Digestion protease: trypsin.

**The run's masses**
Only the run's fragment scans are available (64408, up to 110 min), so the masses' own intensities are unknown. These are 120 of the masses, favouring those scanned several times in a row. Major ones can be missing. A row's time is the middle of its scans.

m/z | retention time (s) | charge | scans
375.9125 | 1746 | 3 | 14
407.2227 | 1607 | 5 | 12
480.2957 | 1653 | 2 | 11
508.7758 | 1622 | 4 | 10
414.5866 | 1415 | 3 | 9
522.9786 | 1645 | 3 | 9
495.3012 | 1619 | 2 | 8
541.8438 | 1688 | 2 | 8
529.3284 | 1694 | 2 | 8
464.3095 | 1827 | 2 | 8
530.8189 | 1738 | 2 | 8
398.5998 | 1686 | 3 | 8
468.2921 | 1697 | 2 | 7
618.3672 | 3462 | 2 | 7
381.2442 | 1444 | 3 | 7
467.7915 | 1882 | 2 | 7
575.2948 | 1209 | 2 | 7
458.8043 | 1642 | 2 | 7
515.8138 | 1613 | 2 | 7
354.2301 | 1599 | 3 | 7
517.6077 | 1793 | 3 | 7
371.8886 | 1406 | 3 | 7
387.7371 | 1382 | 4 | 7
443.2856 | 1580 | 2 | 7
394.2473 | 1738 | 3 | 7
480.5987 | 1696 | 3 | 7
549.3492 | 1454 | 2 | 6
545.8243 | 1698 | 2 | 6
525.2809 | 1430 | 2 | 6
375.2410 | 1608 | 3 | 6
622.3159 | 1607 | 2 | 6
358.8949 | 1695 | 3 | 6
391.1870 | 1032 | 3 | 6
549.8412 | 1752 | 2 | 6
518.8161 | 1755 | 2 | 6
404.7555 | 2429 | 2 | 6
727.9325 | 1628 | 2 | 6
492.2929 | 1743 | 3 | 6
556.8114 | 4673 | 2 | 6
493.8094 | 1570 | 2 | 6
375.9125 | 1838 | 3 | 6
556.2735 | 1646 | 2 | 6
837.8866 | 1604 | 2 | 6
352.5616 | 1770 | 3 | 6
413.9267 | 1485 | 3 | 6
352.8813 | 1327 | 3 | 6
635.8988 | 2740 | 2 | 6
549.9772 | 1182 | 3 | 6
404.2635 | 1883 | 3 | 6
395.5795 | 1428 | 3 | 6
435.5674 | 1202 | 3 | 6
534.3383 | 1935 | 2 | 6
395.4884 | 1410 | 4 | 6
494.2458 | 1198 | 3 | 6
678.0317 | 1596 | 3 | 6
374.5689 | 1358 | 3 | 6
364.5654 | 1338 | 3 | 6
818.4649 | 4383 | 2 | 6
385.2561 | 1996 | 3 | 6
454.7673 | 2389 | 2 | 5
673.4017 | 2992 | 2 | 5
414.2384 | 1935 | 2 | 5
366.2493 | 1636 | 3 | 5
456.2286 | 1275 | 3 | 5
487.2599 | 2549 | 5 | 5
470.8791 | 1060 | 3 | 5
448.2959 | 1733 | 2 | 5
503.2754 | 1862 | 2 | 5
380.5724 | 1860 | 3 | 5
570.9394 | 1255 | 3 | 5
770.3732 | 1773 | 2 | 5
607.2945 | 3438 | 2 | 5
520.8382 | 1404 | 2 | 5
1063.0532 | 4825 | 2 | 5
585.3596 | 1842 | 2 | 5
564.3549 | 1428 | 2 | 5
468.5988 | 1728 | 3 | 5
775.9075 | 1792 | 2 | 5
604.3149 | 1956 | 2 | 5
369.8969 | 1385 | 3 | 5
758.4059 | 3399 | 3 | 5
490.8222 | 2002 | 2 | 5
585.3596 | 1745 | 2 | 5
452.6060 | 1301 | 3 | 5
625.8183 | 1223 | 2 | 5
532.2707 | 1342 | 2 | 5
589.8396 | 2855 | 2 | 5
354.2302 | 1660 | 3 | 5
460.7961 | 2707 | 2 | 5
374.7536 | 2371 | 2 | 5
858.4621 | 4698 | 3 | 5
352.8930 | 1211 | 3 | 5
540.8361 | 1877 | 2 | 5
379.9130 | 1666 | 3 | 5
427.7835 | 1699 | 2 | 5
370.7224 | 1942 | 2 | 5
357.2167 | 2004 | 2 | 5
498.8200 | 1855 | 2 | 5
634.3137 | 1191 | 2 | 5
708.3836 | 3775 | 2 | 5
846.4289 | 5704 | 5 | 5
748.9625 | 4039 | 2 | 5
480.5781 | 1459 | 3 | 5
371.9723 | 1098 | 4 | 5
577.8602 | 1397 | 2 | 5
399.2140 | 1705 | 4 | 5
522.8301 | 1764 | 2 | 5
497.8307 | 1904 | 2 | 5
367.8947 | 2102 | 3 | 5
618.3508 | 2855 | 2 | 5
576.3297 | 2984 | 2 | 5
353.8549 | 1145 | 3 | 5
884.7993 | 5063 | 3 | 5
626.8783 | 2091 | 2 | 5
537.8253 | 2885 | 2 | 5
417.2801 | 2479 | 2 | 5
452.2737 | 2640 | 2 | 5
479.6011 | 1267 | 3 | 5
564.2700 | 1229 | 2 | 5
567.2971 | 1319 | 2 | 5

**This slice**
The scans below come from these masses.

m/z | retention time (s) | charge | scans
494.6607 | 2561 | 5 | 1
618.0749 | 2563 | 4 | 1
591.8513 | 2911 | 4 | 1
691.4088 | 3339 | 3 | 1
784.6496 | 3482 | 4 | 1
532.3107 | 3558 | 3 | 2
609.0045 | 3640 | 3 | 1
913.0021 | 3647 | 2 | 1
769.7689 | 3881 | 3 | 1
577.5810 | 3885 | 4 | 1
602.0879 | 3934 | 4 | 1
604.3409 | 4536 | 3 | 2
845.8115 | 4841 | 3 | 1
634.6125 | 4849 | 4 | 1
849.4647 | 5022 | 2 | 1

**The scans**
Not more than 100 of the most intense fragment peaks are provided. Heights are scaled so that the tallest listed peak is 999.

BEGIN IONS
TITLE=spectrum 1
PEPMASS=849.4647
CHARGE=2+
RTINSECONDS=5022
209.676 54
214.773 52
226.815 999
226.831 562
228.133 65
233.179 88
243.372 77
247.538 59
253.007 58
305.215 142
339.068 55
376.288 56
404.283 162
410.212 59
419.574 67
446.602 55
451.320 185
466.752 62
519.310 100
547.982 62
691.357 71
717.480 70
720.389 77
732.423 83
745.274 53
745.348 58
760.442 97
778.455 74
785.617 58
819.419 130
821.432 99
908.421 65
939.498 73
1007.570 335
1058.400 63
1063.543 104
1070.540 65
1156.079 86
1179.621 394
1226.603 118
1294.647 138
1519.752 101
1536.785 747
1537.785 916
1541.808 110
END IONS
Interpreted peaks: 305.215 = tag ion; 376.288 = a1; 404.283 = b1; 519.310 = b2; 691.357 = b4; 819.419 = b5; 1007.570 = y8; 1063.543 = b7; 1179.621 = y10; 1226.603 = b8; 1294.647 = y11
First choice: (tmtpro)-VDGDQIMYIIAR - high, 99%

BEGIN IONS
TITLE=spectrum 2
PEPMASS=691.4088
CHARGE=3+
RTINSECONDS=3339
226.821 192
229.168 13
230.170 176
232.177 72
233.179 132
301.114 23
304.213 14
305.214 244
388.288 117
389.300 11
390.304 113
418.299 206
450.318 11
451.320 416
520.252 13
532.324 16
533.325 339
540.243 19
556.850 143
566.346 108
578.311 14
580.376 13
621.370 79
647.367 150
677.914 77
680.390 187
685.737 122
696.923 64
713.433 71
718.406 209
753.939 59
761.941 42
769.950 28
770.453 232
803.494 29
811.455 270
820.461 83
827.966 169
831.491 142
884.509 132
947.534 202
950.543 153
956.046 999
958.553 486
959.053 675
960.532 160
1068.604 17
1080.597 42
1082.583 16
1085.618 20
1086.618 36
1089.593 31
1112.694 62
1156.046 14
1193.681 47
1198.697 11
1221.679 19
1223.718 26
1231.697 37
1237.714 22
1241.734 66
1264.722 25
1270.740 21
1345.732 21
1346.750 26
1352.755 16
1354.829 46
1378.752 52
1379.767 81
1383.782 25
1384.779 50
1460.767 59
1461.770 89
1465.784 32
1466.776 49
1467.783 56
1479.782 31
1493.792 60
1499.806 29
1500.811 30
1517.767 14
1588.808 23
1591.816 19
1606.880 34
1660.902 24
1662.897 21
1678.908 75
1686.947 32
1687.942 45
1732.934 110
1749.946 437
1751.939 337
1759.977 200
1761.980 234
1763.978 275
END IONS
Interpreted peaks: 301.114 = internal DNA; 305.214 = tag ion; 390.304 = a1; 418.299 = b1; 451.320 = y1; 533.325 = b2; 556.850 = y4++; 566.346 = y2; 621.370 = y5++; 647.367 = b3; 677.914 = y6++; 680.390 = y3; 685.737 = prec-NH3+++; 696.923 = b7++; 713.433 = y7++; 718.406 = b4; 753.939 = b8++; 761.941 = y8-NH3++; 770.453 = y8++; 803.494 = a5; 811.455 = b9++; 827.966 = y9++; 831.491 = b5; 960.532 = b6; 1112.694 = y4; 1223.718 = y5-H2O; 1241.734 = y5; 1354.829 = y6
First choice: (tmtpro)-IDNALEK(tmtpro)NDK(tmtpro) - high, 99%

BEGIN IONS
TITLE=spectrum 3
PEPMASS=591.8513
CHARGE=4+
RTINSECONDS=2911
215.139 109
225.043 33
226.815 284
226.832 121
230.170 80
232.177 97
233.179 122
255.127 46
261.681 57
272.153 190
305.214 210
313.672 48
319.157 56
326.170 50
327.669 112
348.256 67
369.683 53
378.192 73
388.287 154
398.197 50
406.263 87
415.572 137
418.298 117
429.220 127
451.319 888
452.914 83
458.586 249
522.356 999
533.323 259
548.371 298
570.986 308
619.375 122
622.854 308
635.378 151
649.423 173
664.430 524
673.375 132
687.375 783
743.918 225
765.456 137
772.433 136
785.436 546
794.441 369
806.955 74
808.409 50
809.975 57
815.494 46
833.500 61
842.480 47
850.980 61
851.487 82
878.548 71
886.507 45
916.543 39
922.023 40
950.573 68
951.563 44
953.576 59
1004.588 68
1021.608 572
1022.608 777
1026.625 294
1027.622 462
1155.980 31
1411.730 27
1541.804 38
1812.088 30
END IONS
Interpreted peaks: 215.139 = internal IT; 255.127 = b5-NH3++; 261.681 = y2++; 305.214 = tag ion; 319.157 = b6-NH3++; 327.669 = b6++; 369.683 = b7-NH3++; 378.192 = b7++; 415.572 = b9+++; 429.220 = b4; 451.319 = y1; 458.586 = b10+++; 522.356 = y2; 619.375 = internal GK(tmtpro)E; 622.854 = b9++; 664.430 = y4; 687.375 = b10++; 743.918 = b11++; 785.436 = b12-H2O++; 794.441 = b12++; 850.980 = b13++; 851.487 = b13++ 13C; 886.507 = b14++; 922.023 = b15++
First choice: TGRNPQTGK(tmtpro)EITIAAAK(tmtpro) - high, 99%

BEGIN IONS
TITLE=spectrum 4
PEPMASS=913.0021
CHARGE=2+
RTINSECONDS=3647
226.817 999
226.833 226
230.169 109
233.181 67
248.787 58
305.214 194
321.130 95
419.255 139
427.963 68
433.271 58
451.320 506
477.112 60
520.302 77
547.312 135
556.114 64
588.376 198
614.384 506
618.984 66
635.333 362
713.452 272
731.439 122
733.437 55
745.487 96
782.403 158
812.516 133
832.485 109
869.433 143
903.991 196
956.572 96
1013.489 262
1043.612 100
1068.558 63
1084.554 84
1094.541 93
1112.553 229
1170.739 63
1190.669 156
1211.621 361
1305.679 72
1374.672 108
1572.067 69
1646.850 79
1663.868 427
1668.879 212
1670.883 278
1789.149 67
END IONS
Interpreted peaks: 305.214 = tag ion; 419.255 = b1; 451.320 = y1; 520.302 = b2; 614.384 = y2; 635.333 = b3; 713.452 = y3; 782.403 = b4; 812.516 = y4; 869.433 = b5; 903.991 = prec-H2O++; 956.572 = y6; 1013.489 = b7; 1043.612 = y7; 1084.554 = a8; 1094.541 = b8-H2O; 1112.553 = b8; 1190.669 = y8; 1211.621 = b9; 1305.679 = y9; 1374.672 = b10
First choice: (tmtpro)-NTDFSGSVVYK(tmtpro) - high, 99%

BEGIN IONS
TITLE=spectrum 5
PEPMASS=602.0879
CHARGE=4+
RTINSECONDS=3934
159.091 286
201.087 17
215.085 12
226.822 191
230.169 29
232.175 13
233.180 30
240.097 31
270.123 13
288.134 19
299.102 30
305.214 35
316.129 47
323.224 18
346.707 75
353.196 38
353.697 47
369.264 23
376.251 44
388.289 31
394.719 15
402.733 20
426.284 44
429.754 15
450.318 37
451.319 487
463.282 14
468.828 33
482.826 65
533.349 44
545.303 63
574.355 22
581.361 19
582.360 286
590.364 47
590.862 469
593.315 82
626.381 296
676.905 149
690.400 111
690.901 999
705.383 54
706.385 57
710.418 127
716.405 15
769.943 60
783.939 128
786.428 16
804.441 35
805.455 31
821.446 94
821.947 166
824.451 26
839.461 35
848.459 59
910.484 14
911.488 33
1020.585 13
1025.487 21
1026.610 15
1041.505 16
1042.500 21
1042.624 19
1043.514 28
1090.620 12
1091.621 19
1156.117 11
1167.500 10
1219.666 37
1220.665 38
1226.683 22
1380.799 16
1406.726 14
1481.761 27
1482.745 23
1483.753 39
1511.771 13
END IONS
Interpreted peaks: 159.091 = imm(W); 201.087 = internal AE; 288.134 = internal EW-CO; 305.214 = tag ion; 316.129 = internal EW; 369.264 = b1++; 426.284 = b3++; 451.319 = y1; 482.826 = b4++; 533.349 = b5++; 582.360 = y2; 590.862 = b6++; 626.381 = b7++; 690.901 = b8++; 710.418 = y3; 783.939 = b9++; 821.446 = y4-H2O; 839.461 = y4; 848.459 = b10++; 1380.799 = b8
First choice: (tmtpro)-K(tmtpro)GGLTDAEWEQMK(tmtpro) - high, 99%

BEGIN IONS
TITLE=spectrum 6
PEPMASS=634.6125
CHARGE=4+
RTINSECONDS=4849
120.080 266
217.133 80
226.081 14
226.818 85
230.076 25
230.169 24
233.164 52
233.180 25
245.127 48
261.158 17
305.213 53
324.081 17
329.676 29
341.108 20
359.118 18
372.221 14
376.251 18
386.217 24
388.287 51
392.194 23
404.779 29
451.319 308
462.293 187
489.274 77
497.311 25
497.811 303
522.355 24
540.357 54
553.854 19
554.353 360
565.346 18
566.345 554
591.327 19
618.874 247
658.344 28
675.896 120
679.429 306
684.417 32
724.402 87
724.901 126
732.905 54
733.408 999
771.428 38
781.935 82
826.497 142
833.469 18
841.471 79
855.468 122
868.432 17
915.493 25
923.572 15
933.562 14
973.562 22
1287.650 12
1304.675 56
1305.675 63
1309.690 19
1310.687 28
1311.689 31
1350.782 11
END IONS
Interpreted peaks: 120.080 = imm(F); 217.133 = internal PF-CO; 230.076 = internal ND; 233.164 = internal FL-CO; 245.127 = internal PF; 261.158 = internal FL; 305.213 = tag ion; 341.108 = internal END-H2O; 359.118 = internal END; 376.251 = b1; 392.194 = internal PFF; 404.779 = b2++; 451.319 = y1; 462.293 = b3++; 497.811 = b4++; 554.353 = b5++; 566.345 = y2; 618.874 = b6++; 675.896 = b7++; 679.429 = y3; 724.402 = b8-H2O++; 724.901 = b8-NH3++; 733.408 = b8++; 781.935 = b9++; 826.497 = y4; 855.468 = b10++; 923.572 = b3; 973.562 = y5; 1350.782 = b7
First choice: (tmtpro)-AK(tmtpro)DALENDPFFLDK(tmtpro) - high, 99%

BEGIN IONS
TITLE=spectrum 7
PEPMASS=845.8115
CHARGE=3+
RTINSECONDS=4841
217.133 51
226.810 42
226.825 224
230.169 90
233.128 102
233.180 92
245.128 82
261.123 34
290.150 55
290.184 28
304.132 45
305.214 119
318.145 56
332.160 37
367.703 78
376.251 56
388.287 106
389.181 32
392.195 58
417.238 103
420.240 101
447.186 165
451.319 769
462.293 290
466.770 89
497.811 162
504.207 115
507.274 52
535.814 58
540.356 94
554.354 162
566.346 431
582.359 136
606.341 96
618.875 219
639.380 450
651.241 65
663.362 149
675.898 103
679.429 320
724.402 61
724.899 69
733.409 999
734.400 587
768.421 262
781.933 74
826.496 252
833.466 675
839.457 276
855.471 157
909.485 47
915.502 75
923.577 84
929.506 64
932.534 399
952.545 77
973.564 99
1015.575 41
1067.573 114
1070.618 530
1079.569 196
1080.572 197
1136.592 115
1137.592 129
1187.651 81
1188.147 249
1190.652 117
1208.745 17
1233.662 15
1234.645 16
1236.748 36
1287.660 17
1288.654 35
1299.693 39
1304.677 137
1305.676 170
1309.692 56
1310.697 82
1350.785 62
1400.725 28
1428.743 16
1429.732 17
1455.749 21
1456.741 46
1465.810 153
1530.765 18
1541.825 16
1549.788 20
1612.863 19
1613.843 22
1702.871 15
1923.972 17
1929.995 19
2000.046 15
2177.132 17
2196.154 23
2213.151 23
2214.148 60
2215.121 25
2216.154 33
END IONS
Same neutral mass as scan 6, at another charge and at about the same time. Shared peaks include that scan's b8++, b9++, b10++, y1, y2, y3, y4 and y5.
Interpreted peaks: 217.133 = internal PF-CO; 245.128 = internal PF; 305.214 = tag ion; 376.251 = b1; 392.195 = internal PFF; 451.319 = y1; 462.293 = b3++; 497.811 = b4++; 535.814 = y6++; 554.354 = b5++; 566.346 = y2; 618.875 = b6++; 675.898 = b7++; 679.429 = y3; 724.402 = b8-H2O++; 724.899 = b8-NH3++; 733.409 = b8++; 781.933 = b9++; 826.496 = y4; 855.471 = b10++; 923.577 = b3; 973.564 = y5; 1070.618 = y6; 1208.745 = a6; 1236.748 = b6; 1299.693 = y8; 1350.785 = b7; 1428.743 = y9; 1465.810 = b8; 1541.825 = y10; 1612.863 = y11
First choice: (tmtpro)-AK(tmtpro)DALENDPFFLDK(tmtpro) - high, 99%
Probably mixed in: (tmtpro)-DSVGAVVM(ox)GPYADLAEGMK(tmtpro), charge 3, m/z 845.44; its peaks: 507.274 = b2; 582.359 = y2; 606.341 = b3; 639.380 = y3; 663.362 = b4; 734.400 = b5; 768.421 = y4; 833.466 = b6; 839.457 = y5; 932.534 = b7; 952.545 = y6; 1067.573 = y7; 1079.569 = b8; 1136.592 = b9; 1455.749 = y11

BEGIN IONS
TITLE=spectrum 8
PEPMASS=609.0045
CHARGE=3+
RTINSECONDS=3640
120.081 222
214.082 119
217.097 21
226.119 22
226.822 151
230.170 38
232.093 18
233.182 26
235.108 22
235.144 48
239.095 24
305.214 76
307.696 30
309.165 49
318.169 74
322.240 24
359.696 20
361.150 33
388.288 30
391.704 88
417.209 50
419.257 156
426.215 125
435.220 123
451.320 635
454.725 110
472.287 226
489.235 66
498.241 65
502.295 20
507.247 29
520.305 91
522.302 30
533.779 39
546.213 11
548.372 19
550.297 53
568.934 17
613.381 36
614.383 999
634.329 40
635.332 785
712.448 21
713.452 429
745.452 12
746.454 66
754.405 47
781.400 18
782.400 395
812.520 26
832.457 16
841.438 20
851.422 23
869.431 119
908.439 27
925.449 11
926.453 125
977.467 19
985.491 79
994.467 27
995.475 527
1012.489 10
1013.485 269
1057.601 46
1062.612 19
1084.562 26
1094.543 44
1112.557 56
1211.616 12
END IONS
Same neutral mass as scan 4, at another charge and at about the same time. The peaks in common include that scan's b5, b7, b8, b9, y1, y2, y3 and y4.
Interpreted peaks: 120.081 = imm(F); 214.082 = internal SGS-H2O; 217.097 = internal FS-H2O; 232.093 = internal SGS; 235.108 = internal FS; 305.214 = tag ion; 307.696 = y2++; 419.257 = b1; 451.320 = y1; 502.295 = b2-H2O; 520.305 = b2; 522.302 = y7++; 614.383 = y2; 635.332 = b3; 713.452 = y3; 754.405 = a4; 782.400 = b4; 812.520 = y4; 841.438 = a5; 851.422 = b5-H2O; 869.431 = b5; 908.439 = b6-H2O; 926.453 = b6; 985.491 = a7; 995.475 = b7-H2O; 1013.485 = b7; 1084.562 = a8; 1094.543 = b8-H2O; 1112.557 = b8; 1211.616 = b9
First choice: (tmtpro)-NTDFSGSVVYK(tmtpro) - high, 99%

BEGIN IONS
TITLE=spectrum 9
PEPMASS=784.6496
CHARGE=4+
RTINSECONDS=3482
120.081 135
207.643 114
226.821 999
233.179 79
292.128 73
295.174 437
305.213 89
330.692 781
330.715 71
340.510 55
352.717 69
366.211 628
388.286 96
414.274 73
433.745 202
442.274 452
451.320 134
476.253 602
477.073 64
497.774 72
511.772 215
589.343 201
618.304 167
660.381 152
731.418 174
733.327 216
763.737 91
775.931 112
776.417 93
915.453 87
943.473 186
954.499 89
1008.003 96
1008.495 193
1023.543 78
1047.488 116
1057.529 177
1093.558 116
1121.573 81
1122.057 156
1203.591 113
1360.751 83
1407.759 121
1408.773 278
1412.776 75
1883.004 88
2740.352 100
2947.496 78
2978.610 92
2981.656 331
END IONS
Interpreted peaks: 120.081 = imm(F); 292.128 = internal AYG; 295.174 = b2++; 305.213 = tag ion; 330.692 = b3++; 366.211 = b4++; 414.274 = a1; 442.274 = b1; 476.253 = b6++; 511.772 = b7++; 589.343 = b2; 618.304 = y5; 660.381 = b3; 731.418 = b4; 733.327 = y6; 943.473 = y14++; 1008.003 = y15++; 1047.488 = y9; 1057.529 = y16++; 1093.558 = b15-NH3++; 1121.573 = y18++
First choice: (tmtpro)-HFAAYGAVEGGK(tmtpro)EYNTVDMSPQR - high, 99%

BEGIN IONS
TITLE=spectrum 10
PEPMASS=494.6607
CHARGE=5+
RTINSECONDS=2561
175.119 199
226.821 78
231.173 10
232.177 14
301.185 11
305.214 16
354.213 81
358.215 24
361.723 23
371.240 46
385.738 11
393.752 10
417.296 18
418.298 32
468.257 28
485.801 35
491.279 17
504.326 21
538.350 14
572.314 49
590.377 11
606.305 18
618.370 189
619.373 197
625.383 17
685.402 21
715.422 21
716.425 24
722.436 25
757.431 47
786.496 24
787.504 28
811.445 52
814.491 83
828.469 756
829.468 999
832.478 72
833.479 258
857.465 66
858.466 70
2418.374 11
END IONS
Interpreted peaks: 305.214 = tag ion; 361.723 = y4++; 491.279 = b2; 538.350 = y2; 606.305 = b3; 625.383 = y3; 722.436 = y4
First choice: (tmtpro)-EGDQVEFHLHNHPSSK(tmtpro) - fairly high, 90%

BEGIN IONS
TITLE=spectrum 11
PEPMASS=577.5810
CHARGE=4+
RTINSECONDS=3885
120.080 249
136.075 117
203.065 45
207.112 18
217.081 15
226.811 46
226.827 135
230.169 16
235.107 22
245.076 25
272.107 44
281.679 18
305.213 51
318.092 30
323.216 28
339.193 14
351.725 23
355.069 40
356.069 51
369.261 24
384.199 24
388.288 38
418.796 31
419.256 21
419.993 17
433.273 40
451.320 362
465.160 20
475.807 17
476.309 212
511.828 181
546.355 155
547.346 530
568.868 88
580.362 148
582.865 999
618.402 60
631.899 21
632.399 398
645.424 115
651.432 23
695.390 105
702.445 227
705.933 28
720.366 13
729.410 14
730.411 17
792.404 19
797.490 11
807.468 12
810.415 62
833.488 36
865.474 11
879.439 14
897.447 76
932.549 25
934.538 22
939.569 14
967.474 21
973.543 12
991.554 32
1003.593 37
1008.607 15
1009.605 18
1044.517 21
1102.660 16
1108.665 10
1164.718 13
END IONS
Interpreted peaks: 120.080 = imm(F); 203.065 = internal SD; 207.112 = internal FS-CO; 217.081 = internal DE-CO; 235.107 = internal FS; 245.076 = internal DE; 281.679 = y2-H2O++; 305.213 = tag ion; 318.092 = internal SDD; 339.193 = y3-H2O++; 369.261 = b1++; 418.796 = b2++; 451.320 = y1; 465.160 = internal FSDD; 476.309 = b3++; 511.828 = b4++; 547.346 = b5++; 580.362 = y2; 582.865 = b6++; 632.399 = b7++; 695.390 = y3; 705.933 = b8++; 792.404 = y4-H2O; 810.415 = y4; 879.439 = y5-H2O; 897.447 = y5; 1044.517 = y6; 1164.718 = b6
First choice: (tmtpro)-K(tmtpro)VDAAAVFSDDEK(tmtpro) - high, 99%

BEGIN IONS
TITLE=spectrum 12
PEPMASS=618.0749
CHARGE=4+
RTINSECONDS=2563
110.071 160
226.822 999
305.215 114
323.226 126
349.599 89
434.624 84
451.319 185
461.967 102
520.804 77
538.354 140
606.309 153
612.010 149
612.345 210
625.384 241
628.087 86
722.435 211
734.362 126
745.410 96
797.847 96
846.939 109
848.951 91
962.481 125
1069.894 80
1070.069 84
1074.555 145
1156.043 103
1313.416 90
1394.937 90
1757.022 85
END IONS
The same neutral mass as scan 10, in a different charge state and at about the same time. Recurring here: that scan's b3, y2, y3 and y4.
Interpreted peaks: 110.071 = imm(H); 305.215 = tag ion; 451.319 = y1; 538.354 = y2; 606.309 = b3; 612.345 = y8++; 625.384 = y3; 722.435 = y4; 734.362 = b4; 745.410 = y10-H2O++; 962.481 = b6
First choice: (tmtpro)-EGDQVEFHLHNHPSSK(tmtpro) - high, 99%

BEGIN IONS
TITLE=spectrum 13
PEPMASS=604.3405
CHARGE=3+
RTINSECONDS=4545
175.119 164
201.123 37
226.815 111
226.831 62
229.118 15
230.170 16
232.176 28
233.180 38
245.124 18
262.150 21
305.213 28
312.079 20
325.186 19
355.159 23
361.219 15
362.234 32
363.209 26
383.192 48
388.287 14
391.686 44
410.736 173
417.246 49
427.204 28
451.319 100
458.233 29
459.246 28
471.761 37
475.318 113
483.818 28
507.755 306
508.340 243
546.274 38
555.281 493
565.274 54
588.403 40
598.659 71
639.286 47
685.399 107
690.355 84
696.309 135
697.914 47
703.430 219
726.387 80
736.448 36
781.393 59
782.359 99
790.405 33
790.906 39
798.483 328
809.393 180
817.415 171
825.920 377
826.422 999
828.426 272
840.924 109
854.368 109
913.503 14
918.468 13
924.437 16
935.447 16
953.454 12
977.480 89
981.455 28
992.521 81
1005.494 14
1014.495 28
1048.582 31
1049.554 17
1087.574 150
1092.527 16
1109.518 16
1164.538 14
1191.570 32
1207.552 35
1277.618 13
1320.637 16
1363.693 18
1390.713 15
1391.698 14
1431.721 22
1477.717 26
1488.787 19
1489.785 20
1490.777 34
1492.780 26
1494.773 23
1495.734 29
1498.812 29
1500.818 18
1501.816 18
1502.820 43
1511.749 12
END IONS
Interpreted peaks: none
First choice: unknown

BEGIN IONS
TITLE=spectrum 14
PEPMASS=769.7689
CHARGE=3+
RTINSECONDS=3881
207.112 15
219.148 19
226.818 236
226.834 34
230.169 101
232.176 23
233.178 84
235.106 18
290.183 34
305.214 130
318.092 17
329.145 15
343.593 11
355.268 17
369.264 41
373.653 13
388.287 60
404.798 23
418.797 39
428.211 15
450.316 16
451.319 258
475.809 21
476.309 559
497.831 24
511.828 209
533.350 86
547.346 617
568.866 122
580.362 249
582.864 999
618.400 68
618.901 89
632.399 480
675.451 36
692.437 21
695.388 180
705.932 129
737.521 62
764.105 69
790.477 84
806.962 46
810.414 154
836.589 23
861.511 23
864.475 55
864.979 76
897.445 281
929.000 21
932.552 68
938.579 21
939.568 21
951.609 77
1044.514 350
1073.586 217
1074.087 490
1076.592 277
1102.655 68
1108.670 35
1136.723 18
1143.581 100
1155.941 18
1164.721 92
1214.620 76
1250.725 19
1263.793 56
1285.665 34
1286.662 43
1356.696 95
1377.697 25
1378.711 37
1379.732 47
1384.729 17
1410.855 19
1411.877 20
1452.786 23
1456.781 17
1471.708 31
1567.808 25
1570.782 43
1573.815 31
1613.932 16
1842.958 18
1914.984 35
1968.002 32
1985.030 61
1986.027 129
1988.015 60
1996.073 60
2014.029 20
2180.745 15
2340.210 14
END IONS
The same neutral mass as scan 11, at another charge and at about the same time. The peaks in common include scan 11's b7++, b8++, y1, y2, y3, y4, y5 and y6.
Interpreted peaks: 207.112 = internal FS-CO; 235.106 = internal FS; 305.214 = tag ion; 318.092 = internal SDD; 329.145 = internal DAAA; 369.264 = b1++; 418.797 = b2++; 451.319 = y1; 476.309 = b3++; 511.828 = b4++; 547.346 = b5++; 580.362 = y2; 582.864 = b6++; 632.399 = b7++; 695.388 = y3; 705.932 = b8++; 737.521 = b1; 806.962 = b10++; 810.414 = y4; 836.589 = b2; 864.475 = b11++; 864.979 = b11++ 13C; 897.445 = y5; 929.000 = b12++; 951.609 = b3; 1044.514 = y6; 1136.723 = a6; 1143.581 = y7; 1164.721 = b6; 1214.620 = y8; 1263.793 = b7; 1285.665 = y9; 1286.662 = y9 13C; 1356.696 = y10; 1410.855 = b8; 1471.708 = y11; 1570.782 = y12
First choice: (tmtpro)-K(tmtpro)VDAAAVFSDDEK(tmtpro) - high, 99%

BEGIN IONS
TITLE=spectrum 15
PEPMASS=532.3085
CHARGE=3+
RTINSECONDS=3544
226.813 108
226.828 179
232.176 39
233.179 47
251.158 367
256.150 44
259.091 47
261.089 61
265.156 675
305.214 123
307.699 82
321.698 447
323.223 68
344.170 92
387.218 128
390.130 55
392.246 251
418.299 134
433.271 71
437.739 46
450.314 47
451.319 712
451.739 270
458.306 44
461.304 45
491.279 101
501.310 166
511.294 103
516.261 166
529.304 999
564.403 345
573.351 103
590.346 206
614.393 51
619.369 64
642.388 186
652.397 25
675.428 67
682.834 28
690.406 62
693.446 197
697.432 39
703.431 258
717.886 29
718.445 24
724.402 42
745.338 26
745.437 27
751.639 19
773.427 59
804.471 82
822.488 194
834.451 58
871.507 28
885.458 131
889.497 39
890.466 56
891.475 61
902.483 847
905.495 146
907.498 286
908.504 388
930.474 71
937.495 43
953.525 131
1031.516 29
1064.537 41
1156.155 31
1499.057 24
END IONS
Interpreted peaks: 256.150 = b2-H2O++; 259.091 = internal EE; 261.089 = internal ME; 265.156 = b2++; 305.214 = tag ion; 321.698 = b3++; 387.218 = b4++; 390.130 = internal MEE; 392.246 = b1; 451.319 = y1; 451.739 = b5++; 501.310 = a2; 511.294 = b2-H2O; 516.261 = b6++; 529.304 = b2; 564.403 = y2; 614.393 = a3; 642.388 = b3; 675.428 = y3-H2O; 693.446 = y3; 745.437 = a4; 773.427 = b4; 804.471 = y4-H2O; 822.488 = y4; 953.525 = y5; 1031.516 = b6
First choice: (tmtpro)-SHLMEELK(tmtpro) - high, 99%

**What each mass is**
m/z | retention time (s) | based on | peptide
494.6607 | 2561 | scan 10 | (tmtpro)-EGDQVEFHLHNHPSSK(tmtpro)
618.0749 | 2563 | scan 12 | (tmtpro)-EGDQVEFHLHNHPSSK(tmtpro)
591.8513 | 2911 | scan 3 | TGRNPQTGK(tmtpro)EITIAAAK(tmtpro)
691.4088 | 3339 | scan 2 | (tmtpro)-IDNALEK(tmtpro)NDK(tmtpro)
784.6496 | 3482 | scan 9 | (tmtpro)-HFAAYGAVEGGK(tmtpro)EYNTVDMSPQR
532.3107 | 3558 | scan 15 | (tmtpro)-SHLMEELK(tmtpro)
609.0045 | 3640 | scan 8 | (tmtpro)-NTDFSGSVVYK(tmtpro)
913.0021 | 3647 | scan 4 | (tmtpro)-NTDFSGSVVYK(tmtpro)
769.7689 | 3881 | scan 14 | (tmtpro)-K(tmtpro)VDAAAVFSDDEK(tmtpro)
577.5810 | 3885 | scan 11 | (tmtpro)-K(tmtpro)VDAAAVFSDDEK(tmtpro)
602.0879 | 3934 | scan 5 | (tmtpro)-K(tmtpro)GGLTDAEWEQMK(tmtpro)
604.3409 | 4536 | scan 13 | no label
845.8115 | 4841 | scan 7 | (tmtpro)-AK(tmtpro)DALENDPFFLDK(tmtpro)
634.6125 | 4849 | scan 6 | (tmtpro)-AK(tmtpro)DALENDPFFLDK(tmtpro)
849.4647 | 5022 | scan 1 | (tmtpro)-VDGDQIMYIIAR